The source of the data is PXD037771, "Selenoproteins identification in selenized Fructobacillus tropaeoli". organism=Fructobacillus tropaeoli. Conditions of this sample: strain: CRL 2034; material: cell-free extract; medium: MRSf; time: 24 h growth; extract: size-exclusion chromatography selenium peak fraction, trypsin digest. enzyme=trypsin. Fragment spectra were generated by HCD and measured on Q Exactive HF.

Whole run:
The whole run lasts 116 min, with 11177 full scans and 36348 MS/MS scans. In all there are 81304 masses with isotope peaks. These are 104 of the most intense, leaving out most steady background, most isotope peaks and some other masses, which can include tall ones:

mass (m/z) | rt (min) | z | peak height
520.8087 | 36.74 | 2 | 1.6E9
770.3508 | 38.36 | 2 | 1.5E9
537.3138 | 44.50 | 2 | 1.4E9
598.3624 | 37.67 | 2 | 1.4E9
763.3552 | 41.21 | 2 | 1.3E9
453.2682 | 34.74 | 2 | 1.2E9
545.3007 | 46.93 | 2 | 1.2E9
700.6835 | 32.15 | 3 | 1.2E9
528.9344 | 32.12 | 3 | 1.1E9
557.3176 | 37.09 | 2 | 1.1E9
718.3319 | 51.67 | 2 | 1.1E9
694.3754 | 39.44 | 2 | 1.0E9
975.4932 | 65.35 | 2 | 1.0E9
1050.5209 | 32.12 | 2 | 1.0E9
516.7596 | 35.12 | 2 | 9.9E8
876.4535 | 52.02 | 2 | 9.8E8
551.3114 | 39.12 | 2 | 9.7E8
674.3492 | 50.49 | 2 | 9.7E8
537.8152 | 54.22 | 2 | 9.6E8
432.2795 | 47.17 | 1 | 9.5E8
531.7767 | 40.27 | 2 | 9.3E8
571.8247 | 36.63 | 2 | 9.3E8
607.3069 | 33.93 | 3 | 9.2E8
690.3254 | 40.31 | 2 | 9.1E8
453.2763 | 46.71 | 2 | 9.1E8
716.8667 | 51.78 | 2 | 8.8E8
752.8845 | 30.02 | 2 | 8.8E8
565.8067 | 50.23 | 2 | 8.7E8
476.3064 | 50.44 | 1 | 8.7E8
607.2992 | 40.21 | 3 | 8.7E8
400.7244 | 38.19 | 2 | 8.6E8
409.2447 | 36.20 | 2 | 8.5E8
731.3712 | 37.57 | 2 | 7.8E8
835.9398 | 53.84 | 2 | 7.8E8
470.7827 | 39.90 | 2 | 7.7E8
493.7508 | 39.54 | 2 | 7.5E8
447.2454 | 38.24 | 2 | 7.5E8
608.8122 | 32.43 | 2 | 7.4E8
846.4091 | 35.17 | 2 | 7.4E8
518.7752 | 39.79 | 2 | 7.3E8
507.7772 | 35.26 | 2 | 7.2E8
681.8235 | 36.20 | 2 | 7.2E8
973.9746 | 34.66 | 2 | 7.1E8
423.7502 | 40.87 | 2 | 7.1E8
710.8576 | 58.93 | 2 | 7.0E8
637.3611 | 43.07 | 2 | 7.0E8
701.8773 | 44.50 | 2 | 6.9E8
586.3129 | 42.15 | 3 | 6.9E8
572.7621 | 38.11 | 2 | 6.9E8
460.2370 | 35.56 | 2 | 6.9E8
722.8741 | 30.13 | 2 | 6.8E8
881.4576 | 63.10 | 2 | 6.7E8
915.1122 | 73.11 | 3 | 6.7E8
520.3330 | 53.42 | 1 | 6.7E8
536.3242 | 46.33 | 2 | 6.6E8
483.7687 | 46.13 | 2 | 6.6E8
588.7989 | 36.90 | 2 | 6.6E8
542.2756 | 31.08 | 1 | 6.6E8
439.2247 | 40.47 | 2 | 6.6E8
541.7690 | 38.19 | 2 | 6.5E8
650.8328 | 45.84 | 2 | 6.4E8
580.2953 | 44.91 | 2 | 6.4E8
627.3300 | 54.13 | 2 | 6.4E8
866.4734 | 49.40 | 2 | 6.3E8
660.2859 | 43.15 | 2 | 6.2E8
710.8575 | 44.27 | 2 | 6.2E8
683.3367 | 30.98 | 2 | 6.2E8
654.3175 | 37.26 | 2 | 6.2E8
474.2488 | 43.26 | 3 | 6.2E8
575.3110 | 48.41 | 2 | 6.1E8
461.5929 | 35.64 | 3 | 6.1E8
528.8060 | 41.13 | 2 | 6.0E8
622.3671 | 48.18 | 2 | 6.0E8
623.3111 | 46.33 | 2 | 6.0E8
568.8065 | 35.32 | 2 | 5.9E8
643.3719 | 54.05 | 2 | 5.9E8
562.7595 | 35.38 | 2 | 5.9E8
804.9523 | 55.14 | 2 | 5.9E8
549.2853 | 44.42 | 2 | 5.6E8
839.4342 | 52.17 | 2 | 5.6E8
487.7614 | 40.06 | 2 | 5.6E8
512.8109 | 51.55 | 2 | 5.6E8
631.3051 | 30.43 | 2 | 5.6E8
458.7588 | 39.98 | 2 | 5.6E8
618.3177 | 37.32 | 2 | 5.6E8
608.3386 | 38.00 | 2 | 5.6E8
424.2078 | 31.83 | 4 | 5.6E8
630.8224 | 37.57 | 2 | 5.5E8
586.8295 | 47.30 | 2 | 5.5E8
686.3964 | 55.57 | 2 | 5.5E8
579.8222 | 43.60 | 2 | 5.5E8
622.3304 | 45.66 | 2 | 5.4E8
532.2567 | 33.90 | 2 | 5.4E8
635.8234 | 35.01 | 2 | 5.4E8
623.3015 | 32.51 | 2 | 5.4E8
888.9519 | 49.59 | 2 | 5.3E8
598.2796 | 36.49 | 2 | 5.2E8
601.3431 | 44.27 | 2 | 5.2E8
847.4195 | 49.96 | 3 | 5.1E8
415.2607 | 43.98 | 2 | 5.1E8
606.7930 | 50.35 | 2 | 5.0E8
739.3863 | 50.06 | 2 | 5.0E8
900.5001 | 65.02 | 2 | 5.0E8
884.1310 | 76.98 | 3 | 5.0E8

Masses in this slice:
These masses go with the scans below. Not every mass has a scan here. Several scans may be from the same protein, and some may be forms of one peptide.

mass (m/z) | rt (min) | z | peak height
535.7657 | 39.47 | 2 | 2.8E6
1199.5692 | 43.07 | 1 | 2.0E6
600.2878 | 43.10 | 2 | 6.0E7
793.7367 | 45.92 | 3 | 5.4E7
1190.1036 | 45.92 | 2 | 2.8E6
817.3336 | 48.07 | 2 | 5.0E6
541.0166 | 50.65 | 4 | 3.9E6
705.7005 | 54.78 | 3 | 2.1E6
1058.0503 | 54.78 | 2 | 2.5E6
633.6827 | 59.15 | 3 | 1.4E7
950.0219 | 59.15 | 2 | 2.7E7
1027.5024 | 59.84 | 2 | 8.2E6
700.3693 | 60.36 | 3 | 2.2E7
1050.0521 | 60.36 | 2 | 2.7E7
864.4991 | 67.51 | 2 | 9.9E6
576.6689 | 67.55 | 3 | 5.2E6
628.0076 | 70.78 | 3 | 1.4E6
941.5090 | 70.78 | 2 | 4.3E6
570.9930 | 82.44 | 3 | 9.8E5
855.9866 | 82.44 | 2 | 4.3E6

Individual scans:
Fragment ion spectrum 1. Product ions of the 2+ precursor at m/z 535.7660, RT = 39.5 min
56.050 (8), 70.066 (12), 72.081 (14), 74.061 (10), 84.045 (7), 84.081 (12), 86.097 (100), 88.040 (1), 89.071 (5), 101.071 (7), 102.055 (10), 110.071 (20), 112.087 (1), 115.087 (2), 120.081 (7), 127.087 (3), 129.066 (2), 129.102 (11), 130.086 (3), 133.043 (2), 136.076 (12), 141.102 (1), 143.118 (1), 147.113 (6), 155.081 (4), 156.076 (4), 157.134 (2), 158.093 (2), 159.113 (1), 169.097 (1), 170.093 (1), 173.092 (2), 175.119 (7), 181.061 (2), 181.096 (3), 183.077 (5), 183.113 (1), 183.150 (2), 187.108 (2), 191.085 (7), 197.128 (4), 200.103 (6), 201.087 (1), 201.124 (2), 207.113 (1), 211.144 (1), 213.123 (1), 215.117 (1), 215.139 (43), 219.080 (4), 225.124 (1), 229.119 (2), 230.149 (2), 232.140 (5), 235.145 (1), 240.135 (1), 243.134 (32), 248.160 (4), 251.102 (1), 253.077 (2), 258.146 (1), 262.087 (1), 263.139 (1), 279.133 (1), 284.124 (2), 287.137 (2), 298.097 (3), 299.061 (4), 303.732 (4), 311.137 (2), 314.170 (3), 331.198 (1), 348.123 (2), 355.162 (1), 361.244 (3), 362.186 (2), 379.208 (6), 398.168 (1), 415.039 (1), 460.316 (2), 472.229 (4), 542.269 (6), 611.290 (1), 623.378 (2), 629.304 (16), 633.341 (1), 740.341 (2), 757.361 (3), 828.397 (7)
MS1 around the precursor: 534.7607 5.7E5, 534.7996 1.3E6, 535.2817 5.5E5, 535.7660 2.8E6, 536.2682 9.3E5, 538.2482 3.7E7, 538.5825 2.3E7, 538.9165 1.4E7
Interpretation: LEAQSYFGR
Match probability: 99%
Lower-ranked matches: -
Explained peaks:
- 84.045: imm E-H2O
- 86.097: imm L/I
- 101.071: imm Q
- 102.055: imm E
- 112.087: imm R-NH3
- 120.081: imm F
- 136.076: imm Y
- 158.093: y1-NH3
- 173.092: internal-EA-CO
- 175.119: y1
- 183.077: internal-EA-H2O
- 200.103: internal-AQ
- 201.087: internal-EA
- 215.117: y2-NH3
- 215.139: a2
- 225.124: b2-H2O
- 232.140: y2
- 243.134: b2
- 251.102: internal-SY
- 287.137: internal-AQS
- 311.137: internal-YF
- 314.170: b3
- 362.186: y3-NH3
- 379.208: y3
- 398.168: internal-SYF
- 542.269: y4
- 611.290: y5-H2O
- 629.304: y5
- 740.341: y6-NH3
- 757.361: y6
- 828.397: y7

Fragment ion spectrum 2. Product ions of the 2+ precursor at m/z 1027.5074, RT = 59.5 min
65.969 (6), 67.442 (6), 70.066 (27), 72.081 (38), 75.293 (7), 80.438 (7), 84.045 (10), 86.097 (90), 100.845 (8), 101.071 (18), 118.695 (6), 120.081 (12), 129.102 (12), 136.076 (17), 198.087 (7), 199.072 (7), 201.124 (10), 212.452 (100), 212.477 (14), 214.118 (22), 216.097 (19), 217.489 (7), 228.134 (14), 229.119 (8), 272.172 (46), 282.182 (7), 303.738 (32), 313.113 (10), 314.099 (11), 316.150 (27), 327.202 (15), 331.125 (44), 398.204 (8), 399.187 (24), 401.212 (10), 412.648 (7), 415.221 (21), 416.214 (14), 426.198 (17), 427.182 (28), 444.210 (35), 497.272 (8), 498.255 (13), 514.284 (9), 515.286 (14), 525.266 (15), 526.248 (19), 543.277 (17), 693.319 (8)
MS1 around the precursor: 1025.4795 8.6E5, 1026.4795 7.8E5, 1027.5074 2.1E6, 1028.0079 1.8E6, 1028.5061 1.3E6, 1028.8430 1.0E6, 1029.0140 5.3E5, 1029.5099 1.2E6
Interpretation: QSDLVVTVGYDAIEYEPR
Match probability: 90%
Lower-ranked matches: -
Explained peaks:
- 70.066: imm P
- 72.081: imm V
- 84.045: imm E-H2O
- 86.097: imm L/I
- 101.071: a1
- 136.076: imm Y
- 198.087: b2-H2O
- 199.072: b2-NH3
- 201.124: internal-VT
- 216.097: b2
- 229.119: internal-DL
- 272.172: y2
- 313.113: b3-H2O
- 314.099: b3-NH3
- 316.150: internal-SDL
- 331.125: b3
- 401.212: y3
- 415.221: internal-SDLV
- 416.214: a4
- 426.198: b4-H2O
- 427.182: b4-NH3
- 444.210: b4
- 515.286: a5
- 525.266: b5-H2O
- 526.248: b5-NH3
- 543.277: b5
- 693.319: y5

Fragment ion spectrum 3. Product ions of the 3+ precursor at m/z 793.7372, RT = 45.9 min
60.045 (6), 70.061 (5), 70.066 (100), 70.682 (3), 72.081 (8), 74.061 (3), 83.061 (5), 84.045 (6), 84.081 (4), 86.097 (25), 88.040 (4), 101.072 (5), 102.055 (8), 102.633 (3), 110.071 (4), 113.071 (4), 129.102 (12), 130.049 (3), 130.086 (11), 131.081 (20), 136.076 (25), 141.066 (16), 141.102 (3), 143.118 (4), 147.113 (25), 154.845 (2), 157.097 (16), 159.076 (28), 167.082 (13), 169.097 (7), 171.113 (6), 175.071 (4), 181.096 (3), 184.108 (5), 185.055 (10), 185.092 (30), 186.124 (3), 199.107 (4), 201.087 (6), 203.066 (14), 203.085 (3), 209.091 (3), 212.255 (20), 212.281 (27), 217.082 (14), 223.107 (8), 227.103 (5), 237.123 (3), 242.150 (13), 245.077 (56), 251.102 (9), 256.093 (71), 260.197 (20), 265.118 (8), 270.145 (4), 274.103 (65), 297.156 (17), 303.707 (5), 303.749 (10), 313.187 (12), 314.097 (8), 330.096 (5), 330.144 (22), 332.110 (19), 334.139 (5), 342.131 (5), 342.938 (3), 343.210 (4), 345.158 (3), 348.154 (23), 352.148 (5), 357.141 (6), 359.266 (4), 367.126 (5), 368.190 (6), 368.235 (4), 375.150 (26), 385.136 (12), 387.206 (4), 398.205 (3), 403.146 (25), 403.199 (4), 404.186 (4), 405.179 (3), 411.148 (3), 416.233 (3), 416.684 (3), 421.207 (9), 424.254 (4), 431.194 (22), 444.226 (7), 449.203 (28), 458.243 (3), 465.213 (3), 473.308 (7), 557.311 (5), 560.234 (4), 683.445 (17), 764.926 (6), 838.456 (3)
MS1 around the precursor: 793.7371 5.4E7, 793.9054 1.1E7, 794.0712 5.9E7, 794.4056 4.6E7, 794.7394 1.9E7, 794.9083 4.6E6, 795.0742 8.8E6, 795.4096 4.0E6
Interpretation: ASDEPSYTPAQANLNHPLNVIK
Match probability: 90%
Lower-ranked matches: -
Explained peaks:
- 60.045: imm S
- 70.066: imm P
- 72.081: imm V
- 74.061: y1++
- 84.045: imm E-H2O
- 84.081: imm K-NH3
- 86.097: imm L/I
- 88.040: imm D
- 101.072: imm Q
- 102.055: imm E
- 110.071: imm H
- 129.102: y1-H2O
- 130.086: y1-NH3
- 131.081: a2
- 136.076: imm Y
- 141.066: b2-H2O
- 141.102: internal-PA-CO
- 147.113: y1
- 157.097: internal-PS-CO
- 159.076: b2
- 167.082: internal-PS-H2O
- 169.097: internal-PA
- 171.113: internal-TP-CO
- 175.071: internal-SD-CO
- 181.096: internal-TP-H2O
- 185.055: internal-SD-H2O
- 185.092: internal-PS
- 199.107: internal-TP
- 203.066: internal-SD
- 209.091: internal-EP-H2O
- 217.082: internal-DE-CO
- 223.107: internal-SY-CO
- 227.103: internal-EP
- 237.123: internal-YT-CO
- 245.077: internal-DE
- 251.102: internal-SY
- 256.093: b3-H2O
- 260.197: y2
- 265.118: internal-YT
- 270.145: internal-TPA
- 274.103: b3
- 297.156: internal-PAQ
- 314.097: internal-SDE-H2O
- 330.144: internal-PSY-H2O
- 332.110: internal-SDE
- 334.139: internal-SYT-H2O
- 342.131: internal-DEP
- 348.154: internal-PSY
- 352.148: internal-SYT
- 359.266: y3
- 368.190: internal-PAQA
- 375.150: a4
- 385.136: b4-H2O
- 398.205: internal-TPAQ
- 403.146: b4
- 424.254: internal-PLNV
- 449.203: internal-PSYT
- 473.308: y4
- 683.445: y6
- 764.926: y14++

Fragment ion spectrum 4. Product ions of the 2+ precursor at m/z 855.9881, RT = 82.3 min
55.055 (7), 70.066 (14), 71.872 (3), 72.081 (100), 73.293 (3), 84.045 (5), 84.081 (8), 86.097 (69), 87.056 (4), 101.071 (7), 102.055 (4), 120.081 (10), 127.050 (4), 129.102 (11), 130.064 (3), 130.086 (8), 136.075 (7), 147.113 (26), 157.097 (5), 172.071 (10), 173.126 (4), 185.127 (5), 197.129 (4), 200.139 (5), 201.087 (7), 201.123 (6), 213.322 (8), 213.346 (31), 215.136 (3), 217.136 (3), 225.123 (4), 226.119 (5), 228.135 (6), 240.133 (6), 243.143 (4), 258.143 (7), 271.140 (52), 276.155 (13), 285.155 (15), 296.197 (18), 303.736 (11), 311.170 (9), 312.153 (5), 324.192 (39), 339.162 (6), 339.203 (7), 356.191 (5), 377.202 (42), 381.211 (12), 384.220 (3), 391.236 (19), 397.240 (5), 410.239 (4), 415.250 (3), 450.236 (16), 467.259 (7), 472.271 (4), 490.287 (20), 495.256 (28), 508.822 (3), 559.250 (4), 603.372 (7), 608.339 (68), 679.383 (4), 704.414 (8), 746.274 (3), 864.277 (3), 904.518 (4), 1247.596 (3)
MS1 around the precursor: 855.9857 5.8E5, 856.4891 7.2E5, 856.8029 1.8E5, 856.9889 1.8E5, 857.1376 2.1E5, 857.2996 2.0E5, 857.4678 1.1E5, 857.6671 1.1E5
Interpretation: [Gln->pyro-Glu]-QLVGNLAQSLTLLTEK
Match probability: 99%
Lower-ranked matches: -
Explained peaks:
- 72.081: imm V
- 84.045: a1
- 84.081: imm K-NH3
- 86.097: imm L/I
- 87.056: imm N
- 101.071: imm Q
- 102.055: imm E
- 129.102: y1-H2O
- 130.086: y1-NH3
- 147.113: y1
- 157.097: internal-VG
- 172.071: internal-GN
- 185.127: internal-LA
- 197.129: a2
- 200.139: internal-NL-CO
- 201.123: internal-SL
- 225.123: b2
- 228.135: internal-NL
- 258.143: y2-H2O
- 271.140: internal-VGN
- 276.155: y2
- 285.155: internal-GNL
- 296.197: a3
- 324.192: b3
- 356.191: internal-GNLA
- 377.202: y3
- 381.211: b4
- 467.259: a5
- 472.271: y4-H2O
- 490.287: y4
- 495.256: b5
- 603.372: y5
- 608.339: b6
- 679.383: b7
- 704.414: y6

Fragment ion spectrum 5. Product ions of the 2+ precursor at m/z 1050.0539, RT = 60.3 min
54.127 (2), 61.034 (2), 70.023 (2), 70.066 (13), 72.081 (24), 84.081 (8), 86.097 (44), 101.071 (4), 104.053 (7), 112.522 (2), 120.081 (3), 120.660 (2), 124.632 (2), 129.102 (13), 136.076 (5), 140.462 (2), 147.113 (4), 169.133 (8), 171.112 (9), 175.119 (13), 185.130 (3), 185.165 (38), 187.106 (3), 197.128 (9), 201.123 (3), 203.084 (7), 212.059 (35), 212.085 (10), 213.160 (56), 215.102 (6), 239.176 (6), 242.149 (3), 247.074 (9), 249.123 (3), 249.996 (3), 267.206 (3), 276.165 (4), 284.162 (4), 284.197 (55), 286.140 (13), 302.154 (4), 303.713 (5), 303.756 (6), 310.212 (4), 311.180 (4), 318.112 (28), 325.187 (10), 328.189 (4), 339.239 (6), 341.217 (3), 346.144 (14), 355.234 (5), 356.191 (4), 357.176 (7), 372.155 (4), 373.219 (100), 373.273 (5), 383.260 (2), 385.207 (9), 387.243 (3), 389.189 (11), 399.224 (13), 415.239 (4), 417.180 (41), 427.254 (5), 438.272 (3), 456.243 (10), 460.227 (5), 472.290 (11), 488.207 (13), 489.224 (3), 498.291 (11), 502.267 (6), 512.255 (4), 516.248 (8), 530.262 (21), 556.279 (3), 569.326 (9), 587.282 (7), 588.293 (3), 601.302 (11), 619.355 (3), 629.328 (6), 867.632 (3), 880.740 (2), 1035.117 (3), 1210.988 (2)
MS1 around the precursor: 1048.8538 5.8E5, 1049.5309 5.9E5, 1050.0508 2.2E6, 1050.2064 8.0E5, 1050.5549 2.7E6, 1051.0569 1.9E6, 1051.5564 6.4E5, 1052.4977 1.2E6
Interpretation: IVAMDVAPVQIDNNFVPTR
Match probability: 99%
Lower-ranked matches: -
Explained peaks:
- 70.066: imm P
- 72.081: imm V
- 86.097: imm L/I
- 101.071: imm Q
- 104.053: imm M
- 120.081: imm F
- 169.133: internal-PV-CO
- 171.112: internal-VA
- 175.119: y1
- 185.165: a2
- 187.106: internal-DV-CO
- 197.128: internal-PV
- 203.084: internal-AM
- 213.160: b2
- 215.102: internal-DV
- 242.149: internal-QI
- 247.074: internal-MD
- 276.165: y2
- 284.197: b3
- 286.140: internal-DVA
- 302.154: internal-VAM
- 318.112: internal-AMD
- 325.187: internal-PVQ
- 341.217: internal-VQI
- 346.144: internal-MDV
- 356.191: y3-NH3
- 357.176: internal-QID
- 373.219: y3
- 387.243: a4
- 415.239: b4
- 417.180: internal-VAMD
- 438.272: internal-PVQI
- 456.243: internal-VQID
- 472.290: y4
- 502.267: a5
- 512.255: b5-H2O
- 530.262: b5
- 619.355: y5
- 629.328: b6

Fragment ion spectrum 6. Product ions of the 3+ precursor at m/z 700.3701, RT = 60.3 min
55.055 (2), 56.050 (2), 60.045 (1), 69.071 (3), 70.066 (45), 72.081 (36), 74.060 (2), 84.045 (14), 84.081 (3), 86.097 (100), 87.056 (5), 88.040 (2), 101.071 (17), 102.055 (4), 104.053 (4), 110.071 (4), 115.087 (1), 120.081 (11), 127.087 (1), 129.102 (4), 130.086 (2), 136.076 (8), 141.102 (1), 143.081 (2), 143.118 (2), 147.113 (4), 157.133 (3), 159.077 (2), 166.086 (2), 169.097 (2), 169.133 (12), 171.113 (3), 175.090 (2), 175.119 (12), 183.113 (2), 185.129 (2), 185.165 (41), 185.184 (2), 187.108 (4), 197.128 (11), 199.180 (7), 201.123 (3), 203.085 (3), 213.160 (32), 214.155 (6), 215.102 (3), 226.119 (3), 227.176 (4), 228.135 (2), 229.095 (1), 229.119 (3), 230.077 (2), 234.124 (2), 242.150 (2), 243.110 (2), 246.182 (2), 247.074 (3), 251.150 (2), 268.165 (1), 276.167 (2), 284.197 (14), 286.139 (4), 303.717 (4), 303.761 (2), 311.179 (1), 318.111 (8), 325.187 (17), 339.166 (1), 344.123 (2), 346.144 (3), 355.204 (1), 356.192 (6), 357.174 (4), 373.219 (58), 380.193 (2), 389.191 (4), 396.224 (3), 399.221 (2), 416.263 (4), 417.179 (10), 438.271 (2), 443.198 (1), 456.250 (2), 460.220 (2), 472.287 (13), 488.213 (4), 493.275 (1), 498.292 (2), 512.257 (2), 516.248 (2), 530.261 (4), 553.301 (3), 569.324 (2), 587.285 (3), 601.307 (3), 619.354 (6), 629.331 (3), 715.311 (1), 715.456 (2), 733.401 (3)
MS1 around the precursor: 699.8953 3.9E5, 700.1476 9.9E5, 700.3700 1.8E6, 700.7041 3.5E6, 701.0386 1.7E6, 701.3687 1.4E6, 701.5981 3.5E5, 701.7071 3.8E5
The same neutral mass as scan 5, at another charge and at about the same time. Recurring here: that scan's b3, b5, b6, y1, y2, y3, y4 and y5.
Interpretation: IVAMDVAPVQIDNNFVPTR
Match probability: 99%
Lower-ranked matches: -
Explained peaks:
- 70.066: imm P
- 72.081: imm V
- 74.060: imm T
- 84.045: imm Q-NH3
- 86.097: imm L/I
- 87.056: imm N
- 88.040: imm D
- 101.071: imm Q
- 104.053: imm M
- 120.081: imm F
- 141.102: internal-AP-CO
- 143.118: internal-VA-CO
- 169.097: internal-AP
- 169.133: internal-PV-CO
- 171.113: internal-VA
- 175.090: internal-AM-CO
- 175.119: y1
- 185.165: a2
- 187.108: internal-DV-CO
- 197.128: internal-PV
- 201.123: internal-ID-CO
- 203.085: internal-AM
- 213.160: b2
- 214.155: internal-QI-CO
- 215.102: internal-DV
- 228.135: y4-NH3++
- 229.095: internal-NN
- 229.119: internal-ID
- 230.077: internal-DN
- 242.150: internal-QI
- 247.074: internal-MD
- 268.165: internal-VAP
- 276.167: y2
- 284.197: b3
- 286.139: internal-DVA
- 318.111: internal-AMD
- 325.187: internal-PVQ
- 344.123: internal-DNN
- 346.144: internal-MDV
- 355.204: y3-H2O
- 356.192: y3-NH3
- 357.174: internal-QID
- 373.219: y3
- 396.224: internal-APVQ
- 417.179: internal-VAMD
- 438.271: internal-PVQI
- 472.287: y4
- 512.257: b5-H2O
- 530.261: b5
- 553.301: internal-PVQID
- 619.354: y5
- 629.331: b6
- 733.401: y6

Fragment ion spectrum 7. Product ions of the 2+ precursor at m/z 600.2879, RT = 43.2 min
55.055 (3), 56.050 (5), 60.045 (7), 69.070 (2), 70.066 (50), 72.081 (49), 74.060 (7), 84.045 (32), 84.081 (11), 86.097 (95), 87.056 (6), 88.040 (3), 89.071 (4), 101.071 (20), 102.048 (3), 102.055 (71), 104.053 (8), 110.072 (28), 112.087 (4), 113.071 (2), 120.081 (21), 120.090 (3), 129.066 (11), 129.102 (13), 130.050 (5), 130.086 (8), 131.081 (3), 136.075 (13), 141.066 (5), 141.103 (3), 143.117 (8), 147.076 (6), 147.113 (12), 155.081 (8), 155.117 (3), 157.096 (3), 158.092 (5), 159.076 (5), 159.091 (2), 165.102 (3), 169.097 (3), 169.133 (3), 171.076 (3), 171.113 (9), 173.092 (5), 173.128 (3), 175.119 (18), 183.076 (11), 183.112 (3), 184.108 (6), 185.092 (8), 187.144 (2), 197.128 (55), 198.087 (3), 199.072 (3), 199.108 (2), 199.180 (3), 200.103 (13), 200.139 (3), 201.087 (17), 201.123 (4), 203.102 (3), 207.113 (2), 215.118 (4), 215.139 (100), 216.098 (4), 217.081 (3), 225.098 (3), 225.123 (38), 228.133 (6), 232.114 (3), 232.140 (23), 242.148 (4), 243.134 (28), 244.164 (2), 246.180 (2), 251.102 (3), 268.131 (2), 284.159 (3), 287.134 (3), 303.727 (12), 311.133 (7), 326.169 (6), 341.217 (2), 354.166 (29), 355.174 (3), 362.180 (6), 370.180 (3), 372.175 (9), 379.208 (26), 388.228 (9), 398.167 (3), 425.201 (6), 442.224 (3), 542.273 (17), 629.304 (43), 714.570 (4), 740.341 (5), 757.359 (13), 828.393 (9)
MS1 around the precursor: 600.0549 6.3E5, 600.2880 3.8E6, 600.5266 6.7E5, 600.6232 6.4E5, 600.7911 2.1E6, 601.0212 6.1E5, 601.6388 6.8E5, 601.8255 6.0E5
Against scan 1, the neutral mass is about 129.04 Da heavier. Recurring here: scan 1's y1, y2, y3, y4, y5, y6 and y7. Shifted by that mass: scan 1's b2 to 372.175 (b3 here).
Interpretation: ELEAQSYFGR
Match probability: 99%
Lower-ranked matches: -
Explained peaks:
- 60.045: imm S
- 84.045: imm E-H2O
- 86.097: imm L/I
- 101.071: imm Q
- 102.055: a1
- 112.087: imm R-NH3
- 120.081: imm F
- 136.075: imm Y
- 158.092: y1-NH3
- 173.092: internal-EA-CO
- 175.119: y1
- 183.076: internal-EA-H2O
- 198.087: internal-QS-H2O
- 200.103: internal-AQ
- 201.087: internal-EA
- 215.139: a2
- 216.098: internal-QS
- 225.123: b2-H2O
- 232.140: y2
- 243.134: b2
- 251.102: internal-SY
- 287.134: internal-AQS
- 354.166: b3-H2O
- 362.180: y3-NH3
- 370.180: y6-H2O++
- 372.175: b3
- 379.208: y3
- 398.167: internal-SYF
- 425.201: b4-H2O
- 542.273: y4
- 629.304: y5
- 740.341: y6-NH3
- 757.359: y6
- 828.393: y7

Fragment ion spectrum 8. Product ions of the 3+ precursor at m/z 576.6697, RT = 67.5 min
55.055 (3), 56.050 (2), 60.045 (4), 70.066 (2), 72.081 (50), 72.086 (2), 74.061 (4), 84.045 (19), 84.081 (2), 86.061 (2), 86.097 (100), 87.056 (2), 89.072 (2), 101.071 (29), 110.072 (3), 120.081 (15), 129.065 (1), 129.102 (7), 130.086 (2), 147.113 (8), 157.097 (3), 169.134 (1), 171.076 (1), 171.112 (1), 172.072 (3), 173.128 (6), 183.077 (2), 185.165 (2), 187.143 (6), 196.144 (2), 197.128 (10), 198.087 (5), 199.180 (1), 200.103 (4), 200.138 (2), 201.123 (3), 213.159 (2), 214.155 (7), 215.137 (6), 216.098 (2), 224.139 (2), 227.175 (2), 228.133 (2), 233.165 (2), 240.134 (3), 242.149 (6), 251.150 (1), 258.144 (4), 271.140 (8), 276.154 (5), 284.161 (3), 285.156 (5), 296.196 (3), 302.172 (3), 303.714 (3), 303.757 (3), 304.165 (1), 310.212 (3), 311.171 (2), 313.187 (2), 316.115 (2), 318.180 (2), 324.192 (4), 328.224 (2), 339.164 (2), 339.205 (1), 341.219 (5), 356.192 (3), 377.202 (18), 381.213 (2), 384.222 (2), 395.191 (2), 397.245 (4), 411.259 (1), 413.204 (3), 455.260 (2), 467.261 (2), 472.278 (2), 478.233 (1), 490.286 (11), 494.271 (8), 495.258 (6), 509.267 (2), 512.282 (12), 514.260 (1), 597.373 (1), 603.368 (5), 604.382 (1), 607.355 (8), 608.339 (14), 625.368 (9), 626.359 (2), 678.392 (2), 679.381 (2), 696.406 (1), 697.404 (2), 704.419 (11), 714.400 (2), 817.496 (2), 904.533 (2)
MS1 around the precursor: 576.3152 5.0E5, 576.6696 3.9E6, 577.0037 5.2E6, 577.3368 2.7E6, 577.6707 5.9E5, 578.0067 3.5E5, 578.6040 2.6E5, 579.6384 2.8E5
Relative to scan 4, this peptide measures about 17.03 Da heavier. Shared peaks include scan 4's y1, y2, y3, y4, y5 and y6. Shifted by that mass: scan 4's b2 to 242.149, b3 to 341.219, b5 to 512.282, b6 to 625.368, b7 to 696.406.
Interpretation: QLVGNLAQSLTLLTEK
Match probability: 99%
Lower-ranked matches: -
Explained peaks:
- 60.045: imm S
- 72.081: imm V
- 74.061: y1++
- 84.045: imm E-H2O
- 84.081: imm K-NH3
- 86.097: imm L/I
- 87.056: imm N
- 101.071: a1
- 129.102: y1-H2O
- 130.086: y1-NH3
- 147.113: y1
- 157.097: internal-VG
- 172.072: internal-GN
- 173.128: internal-SL-CO
- 185.165: internal-LV-CO
- 187.143: internal-LT-CO
- 197.128: internal-LT-H2O
- 198.087: internal-QS-H2O
- 199.180: internal-LL-CO
- 200.103: internal-AQ
- 200.138: internal-NL-CO
- 201.123: internal-SL
- 213.159: internal-LV
- 214.155: a2
- 215.137: internal-LT
- 216.098: internal-QS
- 224.139: b2-H2O
- 227.175: internal-LL
- 228.133: internal-NL
- 242.149: b2
- 258.144: y2-H2O
- 271.140: internal-VGN
- 276.154: y2
- 284.161: internal-SLT-H2O
- 285.156: internal-GNL
- 302.172: internal-SLT
- 310.212: internal-LTL-H2O
- 313.187: internal-LAQ
- 324.192: b3-NH3
- 328.224: internal-LTL
- 341.219: b3
- 356.192: internal-GNLA
- 377.202: y3
- 381.213: b4-NH3
- 384.222: internal-LVGN
- 472.278: y4-H2O
- 490.286: y4
- 494.271: b5-H2O
- 495.258: b5-NH3
- 512.282: b5
- 597.373: a6
- 603.368: y5
- 607.355: b6-H2O
- 608.339: b6-NH3
- 625.368: b6
- 678.392: b7-H2O
- 679.381: b7-NH3
- 696.406: b7
- 704.419: y6
- 817.496: y7
- 904.533: y8

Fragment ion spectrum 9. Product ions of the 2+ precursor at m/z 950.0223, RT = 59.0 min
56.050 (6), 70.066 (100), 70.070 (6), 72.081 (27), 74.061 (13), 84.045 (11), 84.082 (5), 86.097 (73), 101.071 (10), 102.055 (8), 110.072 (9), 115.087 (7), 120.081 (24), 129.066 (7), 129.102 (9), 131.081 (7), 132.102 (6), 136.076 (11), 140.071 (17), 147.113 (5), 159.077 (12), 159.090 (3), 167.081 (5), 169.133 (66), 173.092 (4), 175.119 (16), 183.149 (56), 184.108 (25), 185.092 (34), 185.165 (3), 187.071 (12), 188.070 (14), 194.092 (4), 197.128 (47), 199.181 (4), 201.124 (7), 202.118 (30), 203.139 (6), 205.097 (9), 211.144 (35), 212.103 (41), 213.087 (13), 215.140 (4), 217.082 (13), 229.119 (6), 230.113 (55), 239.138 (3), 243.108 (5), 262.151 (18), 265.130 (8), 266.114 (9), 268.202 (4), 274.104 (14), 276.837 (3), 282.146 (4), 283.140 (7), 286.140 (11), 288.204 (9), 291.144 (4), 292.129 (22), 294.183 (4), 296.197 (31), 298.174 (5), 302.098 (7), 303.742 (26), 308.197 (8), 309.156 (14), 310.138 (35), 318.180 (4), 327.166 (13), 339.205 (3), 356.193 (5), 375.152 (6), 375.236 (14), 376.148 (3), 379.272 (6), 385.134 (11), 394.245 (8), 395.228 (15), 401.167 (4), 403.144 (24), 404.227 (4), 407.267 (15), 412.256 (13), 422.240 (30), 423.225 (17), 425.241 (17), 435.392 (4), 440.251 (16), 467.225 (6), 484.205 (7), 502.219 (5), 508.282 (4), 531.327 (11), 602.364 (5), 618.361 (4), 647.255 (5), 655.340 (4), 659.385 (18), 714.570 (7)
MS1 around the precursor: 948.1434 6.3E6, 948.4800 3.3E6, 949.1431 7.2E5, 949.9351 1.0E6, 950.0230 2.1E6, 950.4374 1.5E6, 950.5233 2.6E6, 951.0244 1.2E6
Interpretation: QTPLPVVETFQGAGVISR
Match probability: 99%
Lower-ranked matches: -
Explained peaks:
- 70.066: imm P
- 72.081: imm V
- 74.061: imm T
- 84.045: imm E-H2O
- 86.097: imm L/I
- 101.071: a1
- 102.055: imm E
- 120.081: imm F
- 129.066: internal-GA
- 169.133: internal-PV-CO
- 175.119: y1
- 183.149: internal-PL-CO
- 197.128: internal-PV
- 201.124: internal-IS
- 202.118: a2
- 211.144: internal-PL
- 212.103: b2-H2O
- 213.087: b2-NH3
- 229.119: internal-VE
- 230.113: b2
- 262.151: y2
- 296.197: internal-PVV
- 308.197: internal-PLP
- 309.156: b3-H2O
- 310.138: b3-NH3
- 327.166: b3
- 375.236: y3
- 407.267: internal-PLPV
- 412.256: a4
- 422.240: b4-H2O
- 423.225: b4-NH3
- 425.241: internal-PVVE
- 440.251: b4
- 531.327: y5
- 602.364: y6
- 618.361: b6-H2O
- 659.385: y7

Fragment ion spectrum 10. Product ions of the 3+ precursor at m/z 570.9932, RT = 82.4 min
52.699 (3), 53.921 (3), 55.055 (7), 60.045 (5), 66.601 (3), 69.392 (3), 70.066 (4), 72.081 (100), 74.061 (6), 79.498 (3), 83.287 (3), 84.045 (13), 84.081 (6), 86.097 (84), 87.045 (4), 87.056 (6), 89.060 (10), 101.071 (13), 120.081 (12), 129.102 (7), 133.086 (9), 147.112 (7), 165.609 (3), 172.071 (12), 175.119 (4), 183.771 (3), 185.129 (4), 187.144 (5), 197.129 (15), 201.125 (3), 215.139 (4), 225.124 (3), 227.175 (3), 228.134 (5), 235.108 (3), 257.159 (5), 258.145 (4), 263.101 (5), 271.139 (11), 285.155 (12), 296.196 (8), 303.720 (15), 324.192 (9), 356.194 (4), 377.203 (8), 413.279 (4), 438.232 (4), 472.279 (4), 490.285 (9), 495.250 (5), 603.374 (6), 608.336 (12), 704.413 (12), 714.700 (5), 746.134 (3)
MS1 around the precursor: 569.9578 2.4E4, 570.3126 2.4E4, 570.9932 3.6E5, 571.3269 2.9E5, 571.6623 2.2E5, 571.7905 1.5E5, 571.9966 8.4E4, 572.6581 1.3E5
Same neutral mass as scan 4, in a different charge state and at about the same time. Recurring here: scan 4's b3, b5, b6, y1, y3, y4, y5 and y6.
Interpretation: [Gln->pyro-Glu]-QLVGNLAQSLTLLTEK
Match probability: 99%
Lower-ranked matches: -
Explained peaks:
- 60.045: imm S
- 72.081: imm V
- 74.061: y1++
- 84.045: a1
- 84.081: imm K-NH3
- 86.097: imm L/I
- 87.056: imm N
- 101.071: imm Q
- 129.102: y1-H2O
- 147.112: y1
- 172.071: internal-GN
- 185.129: internal-LA
- 187.144: internal-LT-CO
- 197.129: a2
- 215.139: internal-LT
- 225.124: b2
- 227.175: internal-LL
- 228.134: internal-NL
- 258.145: y2-H2O
- 271.139: internal-VGN
- 285.155: internal-GNL
- 296.196: a3
- 324.192: b3
- 356.194: internal-GNLA
- 377.203: y3
- 472.279: y4-H2O
- 490.285: y4
- 495.250: b5
- 603.374: y5
- 608.336: b6
- 704.413: y6

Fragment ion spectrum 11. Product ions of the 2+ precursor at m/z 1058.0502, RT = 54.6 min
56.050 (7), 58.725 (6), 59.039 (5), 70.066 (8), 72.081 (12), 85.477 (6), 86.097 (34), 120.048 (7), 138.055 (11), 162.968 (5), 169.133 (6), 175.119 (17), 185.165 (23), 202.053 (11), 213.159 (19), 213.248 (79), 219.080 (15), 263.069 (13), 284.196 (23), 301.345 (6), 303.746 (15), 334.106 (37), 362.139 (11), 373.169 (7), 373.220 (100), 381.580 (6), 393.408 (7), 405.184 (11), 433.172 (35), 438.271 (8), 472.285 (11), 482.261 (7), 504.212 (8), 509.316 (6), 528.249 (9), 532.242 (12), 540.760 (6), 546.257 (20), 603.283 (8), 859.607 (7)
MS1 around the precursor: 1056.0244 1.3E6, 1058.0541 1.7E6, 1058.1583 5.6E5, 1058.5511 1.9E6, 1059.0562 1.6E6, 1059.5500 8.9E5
Relative to scan 5, this peptide measures about 15.99 Da heavier. Recurring here: scan 5's b2, b3, y1, y3 and y4. Shifted by that mass: that scan's b5 to 546.257.
Interpretation: IVAM[Oxidation]DVAPVQIDNNFVPTR
Match probability: 90%
Lower-ranked matches: -
Explained peaks:
- 70.066: imm P
- 72.081: imm V
- 86.097: imm L/I
- 175.119: y1
- 185.165: a2
- 213.159: b2
- 219.080: internal-AM[Oxidation]
- 263.069: internal-M[Oxidation]D
- 284.196: b3
- 334.106: internal-AM[Oxidation]D
- 362.139: internal-M[Oxidation]DV
- 373.220: y3
- 433.172: internal-VAM[Oxidation]D
- 438.271: internal-PVQI
- 472.285: y4
- 482.261: b5-CH4SO
- 528.249: b5-H2O
- 546.257: b5

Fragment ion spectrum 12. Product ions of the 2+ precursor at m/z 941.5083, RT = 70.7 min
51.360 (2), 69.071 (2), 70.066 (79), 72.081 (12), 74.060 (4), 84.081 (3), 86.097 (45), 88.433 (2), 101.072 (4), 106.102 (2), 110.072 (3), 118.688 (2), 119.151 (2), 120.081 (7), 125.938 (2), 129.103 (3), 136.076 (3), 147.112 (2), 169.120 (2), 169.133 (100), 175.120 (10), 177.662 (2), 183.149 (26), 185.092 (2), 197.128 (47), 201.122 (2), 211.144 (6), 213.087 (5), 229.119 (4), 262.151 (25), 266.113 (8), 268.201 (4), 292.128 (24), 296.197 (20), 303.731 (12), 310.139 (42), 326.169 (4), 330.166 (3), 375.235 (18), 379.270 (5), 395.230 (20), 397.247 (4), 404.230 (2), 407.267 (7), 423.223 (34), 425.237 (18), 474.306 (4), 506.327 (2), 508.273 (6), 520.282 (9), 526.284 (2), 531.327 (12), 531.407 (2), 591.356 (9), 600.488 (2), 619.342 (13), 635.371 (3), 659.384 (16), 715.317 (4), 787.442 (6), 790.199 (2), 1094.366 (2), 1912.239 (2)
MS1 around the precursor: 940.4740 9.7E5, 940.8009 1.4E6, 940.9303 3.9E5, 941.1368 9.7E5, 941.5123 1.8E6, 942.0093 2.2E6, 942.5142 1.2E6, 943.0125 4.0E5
Against scan 9, this peptide measures about 17.03 Da lighter. Shared peaks include that scan's y1, y2, y3, y5 and y7. Shifted by that mass: scan 9's b2 to 213.087, b3 to 310.139, b4 to 423.223.
Interpretation: [Gln->pyro-Glu]-QTPLPVVETFQGAGVISR
Match probability: 99%
Lower-ranked matches: -
Explained peaks:
- 70.066: imm P
- 72.081: imm V
- 74.060: imm T
- 86.097: imm L/I
- 101.072: imm Q
- 120.081: imm F
- 169.133: internal-PV-CO
- 175.120: y1
- 183.149: internal-PL-CO
- 185.092: a2
- 197.128: internal-PV
- 201.122: internal-IS
- 211.144: internal-PL
- 213.087: b2
- 229.119: internal-VE
- 262.151: y2
- 292.128: b3-H2O
- 296.197: internal-PVV
- 310.139: b3
- 330.166: internal-VET
- 375.235: y3
- 395.230: a4
- 407.267: internal-PLPV
- 423.223: b4
- 425.237: internal-PVVE
- 474.306: y4
- 520.282: b5
- 526.284: internal-PVVET
- 531.327: y5
- 619.342: b6
- 659.384: y7
- 787.442: y8

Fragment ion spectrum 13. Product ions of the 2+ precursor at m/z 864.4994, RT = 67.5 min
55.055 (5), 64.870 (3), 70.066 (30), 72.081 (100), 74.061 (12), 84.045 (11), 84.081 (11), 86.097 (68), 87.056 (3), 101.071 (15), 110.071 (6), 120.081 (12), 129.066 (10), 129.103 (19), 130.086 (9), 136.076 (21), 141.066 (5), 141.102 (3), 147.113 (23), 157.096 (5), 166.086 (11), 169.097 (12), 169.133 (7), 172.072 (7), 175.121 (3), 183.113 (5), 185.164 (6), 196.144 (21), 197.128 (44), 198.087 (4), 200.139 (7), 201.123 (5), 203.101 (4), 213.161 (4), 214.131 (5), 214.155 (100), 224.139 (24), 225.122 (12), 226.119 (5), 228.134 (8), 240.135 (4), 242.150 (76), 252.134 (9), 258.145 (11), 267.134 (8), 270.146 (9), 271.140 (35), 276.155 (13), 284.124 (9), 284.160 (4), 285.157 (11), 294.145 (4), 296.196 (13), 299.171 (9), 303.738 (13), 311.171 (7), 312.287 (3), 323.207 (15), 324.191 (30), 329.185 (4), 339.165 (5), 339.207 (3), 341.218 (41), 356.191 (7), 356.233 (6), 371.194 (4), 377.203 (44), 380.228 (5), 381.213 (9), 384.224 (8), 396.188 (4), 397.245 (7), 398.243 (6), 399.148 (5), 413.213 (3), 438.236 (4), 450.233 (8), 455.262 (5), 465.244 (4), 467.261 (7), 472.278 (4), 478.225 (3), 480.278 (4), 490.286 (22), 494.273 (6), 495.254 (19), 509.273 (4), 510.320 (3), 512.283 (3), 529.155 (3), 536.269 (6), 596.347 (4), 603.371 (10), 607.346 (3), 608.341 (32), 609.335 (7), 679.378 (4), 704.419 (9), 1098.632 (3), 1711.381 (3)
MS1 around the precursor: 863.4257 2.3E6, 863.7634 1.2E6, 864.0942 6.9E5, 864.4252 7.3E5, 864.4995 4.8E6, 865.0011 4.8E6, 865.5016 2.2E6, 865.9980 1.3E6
Same neutral mass as scan 8, at another charge and at about the same time. Shared peaks include scan 8's b3, b5, y1, y2, y3, y4, y5 and y6.
Interpretation: QLVGNLAQSLTLLTEK
Match probability: 99%
Lower-ranked matches: -
Explained peaks:
- 72.081: imm V
- 74.061: imm T
- 84.045: imm E-H2O
- 84.081: imm K-NH3
- 86.097: imm L/I
- 87.056: imm N
- 101.071: a1
- 129.103: y1-H2O
- 130.086: y1-NH3
- 147.113: y1
- 157.096: internal-VG
- 172.072: internal-GN
- 183.113: internal-SL-H2O
- 185.164: internal-LV-CO
- 200.139: internal-NL-CO
- 201.123: internal-SL
- 213.161: internal-LV
- 214.155: a2
- 224.139: b2-H2O
- 225.122: b2-NH3
- 228.134: internal-NL
- 242.150: b2
- 258.145: y2-H2O
- 271.140: internal-VGN
- 276.155: y2
- 285.157: internal-GNL
- 299.171: internal-NLA
- 311.171: internal-QSL-H2O
- 323.207: b3-H2O
- 324.191: b3-NH3
- 329.185: internal-QSL
- 341.218: b3
- 356.191: internal-GNLA
- 377.203: y3
- 380.228: b4-H2O
- 381.213: b4-NH3
- 384.224: internal-LVGN
- 398.243: b4
- 472.278: y4-H2O
- 490.286: y4
- 494.273: b5-H2O
- 495.254: b5-NH3
- 512.283: b5
- 603.371: y5
- 608.341: b6-NH3
- 679.378: b7-NH3
- 704.419: y6

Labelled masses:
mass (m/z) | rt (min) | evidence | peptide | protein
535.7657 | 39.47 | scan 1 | LEAQSYFGR | Acetolactate synthase large subunit or other thiamine pyrophosphate-requiring enzyme (IlvB) (A0ABM9MLC6)
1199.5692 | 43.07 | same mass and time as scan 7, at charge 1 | ELEAQSYFGR | Acetolactate synthase large subunit or other thiamine pyrophosphate-requiring enzyme (IlvB) (A0ABM9MLC6)
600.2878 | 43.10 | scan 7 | ELEAQSYFGR | Acetolactate synthase large subunit or other thiamine pyrophosphate-requiring enzyme (IlvB) (A0ABM9MLC6)
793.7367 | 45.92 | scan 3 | ASDEPSYTPAQANLNHPLNVIK | Acetolactate synthase large subunit or other thiamine pyrophosphate-requiring enzyme (IlvB) (A0ABM9MLC6)
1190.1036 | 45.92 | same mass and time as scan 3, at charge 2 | ASDEPSYTPAQANLNHPLNVIK | Acetolactate synthase large subunit or other thiamine pyrophosphate-requiring enzyme (IlvB) (A0ABM9MLC6)
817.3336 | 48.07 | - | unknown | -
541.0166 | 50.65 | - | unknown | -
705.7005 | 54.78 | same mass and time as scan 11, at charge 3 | IVAM[Oxidation]DVAPVQIDNNFVPTR | Acetolactate synthase large subunit or other thiamine pyrophosphate-requiring enzyme (IlvB) (A0ABM9MLC6)
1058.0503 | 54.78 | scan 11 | IVAM[Oxidation]DVAPVQIDNNFVPTR | Acetolactate synthase large subunit or other thiamine pyrophosphate-requiring enzyme (IlvB) (A0ABM9MLC6)
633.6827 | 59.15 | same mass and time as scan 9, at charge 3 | QTPLPVVETFQGAGVISR | Acetolactate synthase large subunit or other thiamine pyrophosphate-requiring enzyme (IlvB) (A0ABM9MLC6)
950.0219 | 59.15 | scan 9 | QTPLPVVETFQGAGVISR | Acetolactate synthase large subunit or other thiamine pyrophosphate-requiring enzyme (IlvB) (A0ABM9MLC6)
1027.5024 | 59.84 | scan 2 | QSDLVVTVGYDAIEYEPR | Acetolactate synthase large subunit or other thiamine pyrophosphate-requiring enzyme (IlvB) (A0ABM9MLC6)
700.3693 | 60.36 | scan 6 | IVAMDVAPVQIDNNFVPTR | Acetolactate synthase large subunit or other thiamine pyrophosphate-requiring enzyme (IlvB) (A0ABM9MLC6)
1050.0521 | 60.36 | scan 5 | IVAMDVAPVQIDNNFVPTR | Acetolactate synthase large subunit or other thiamine pyrophosphate-requiring enzyme (IlvB) (A0ABM9MLC6)
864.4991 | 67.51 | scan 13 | QLVGNLAQSLTLLTEK | Acetolactate synthase large subunit or other thiamine pyrophosphate-requiring enzyme (IlvB) (A0ABM9MLC6)
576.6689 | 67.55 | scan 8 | QLVGNLAQSLTLLTEK | Acetolactate synthase large subunit or other thiamine pyrophosphate-requiring enzyme (IlvB) (A0ABM9MLC6)
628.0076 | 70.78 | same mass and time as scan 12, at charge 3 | [Gln->pyro-Glu]-QTPLPVVETFQGAGVISR | Acetolactate synthase large subunit or other thiamine pyrophosphate-requiring enzyme (IlvB) (A0ABM9MLC6)
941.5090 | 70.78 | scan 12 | [Gln->pyro-Glu]-QTPLPVVETFQGAGVISR | Acetolactate synthase large subunit or other thiamine pyrophosphate-requiring enzyme (IlvB) (A0ABM9MLC6)
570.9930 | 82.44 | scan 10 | [Gln->pyro-Glu]-QLVGNLAQSLTLLTEK | Acetolactate synthase large subunit or other thiamine pyrophosphate-requiring enzyme (IlvB) (A0ABM9MLC6)
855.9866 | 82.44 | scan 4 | [Gln->pyro-Glu]-QLVGNLAQSLTLLTEK | Acetolactate synthase large subunit or other thiamine pyrophosphate-requiring enzyme (IlvB) (A0ABM9MLC6)

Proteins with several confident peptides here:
- Scans 1, 2, 3, 4, 5, 6, 7, 8, 9, 10, 11, 12 and 13: 7 peptides of Acetolactate synthase large subunit or other thiamine pyrophosphate-requiring enzyme (IlvB) (R53137_KAKDMLNK_00049, A0ABM9MLC6). These scans cover residues 230-257, 272-289, 299-333 and 356-377 of its 559 residues.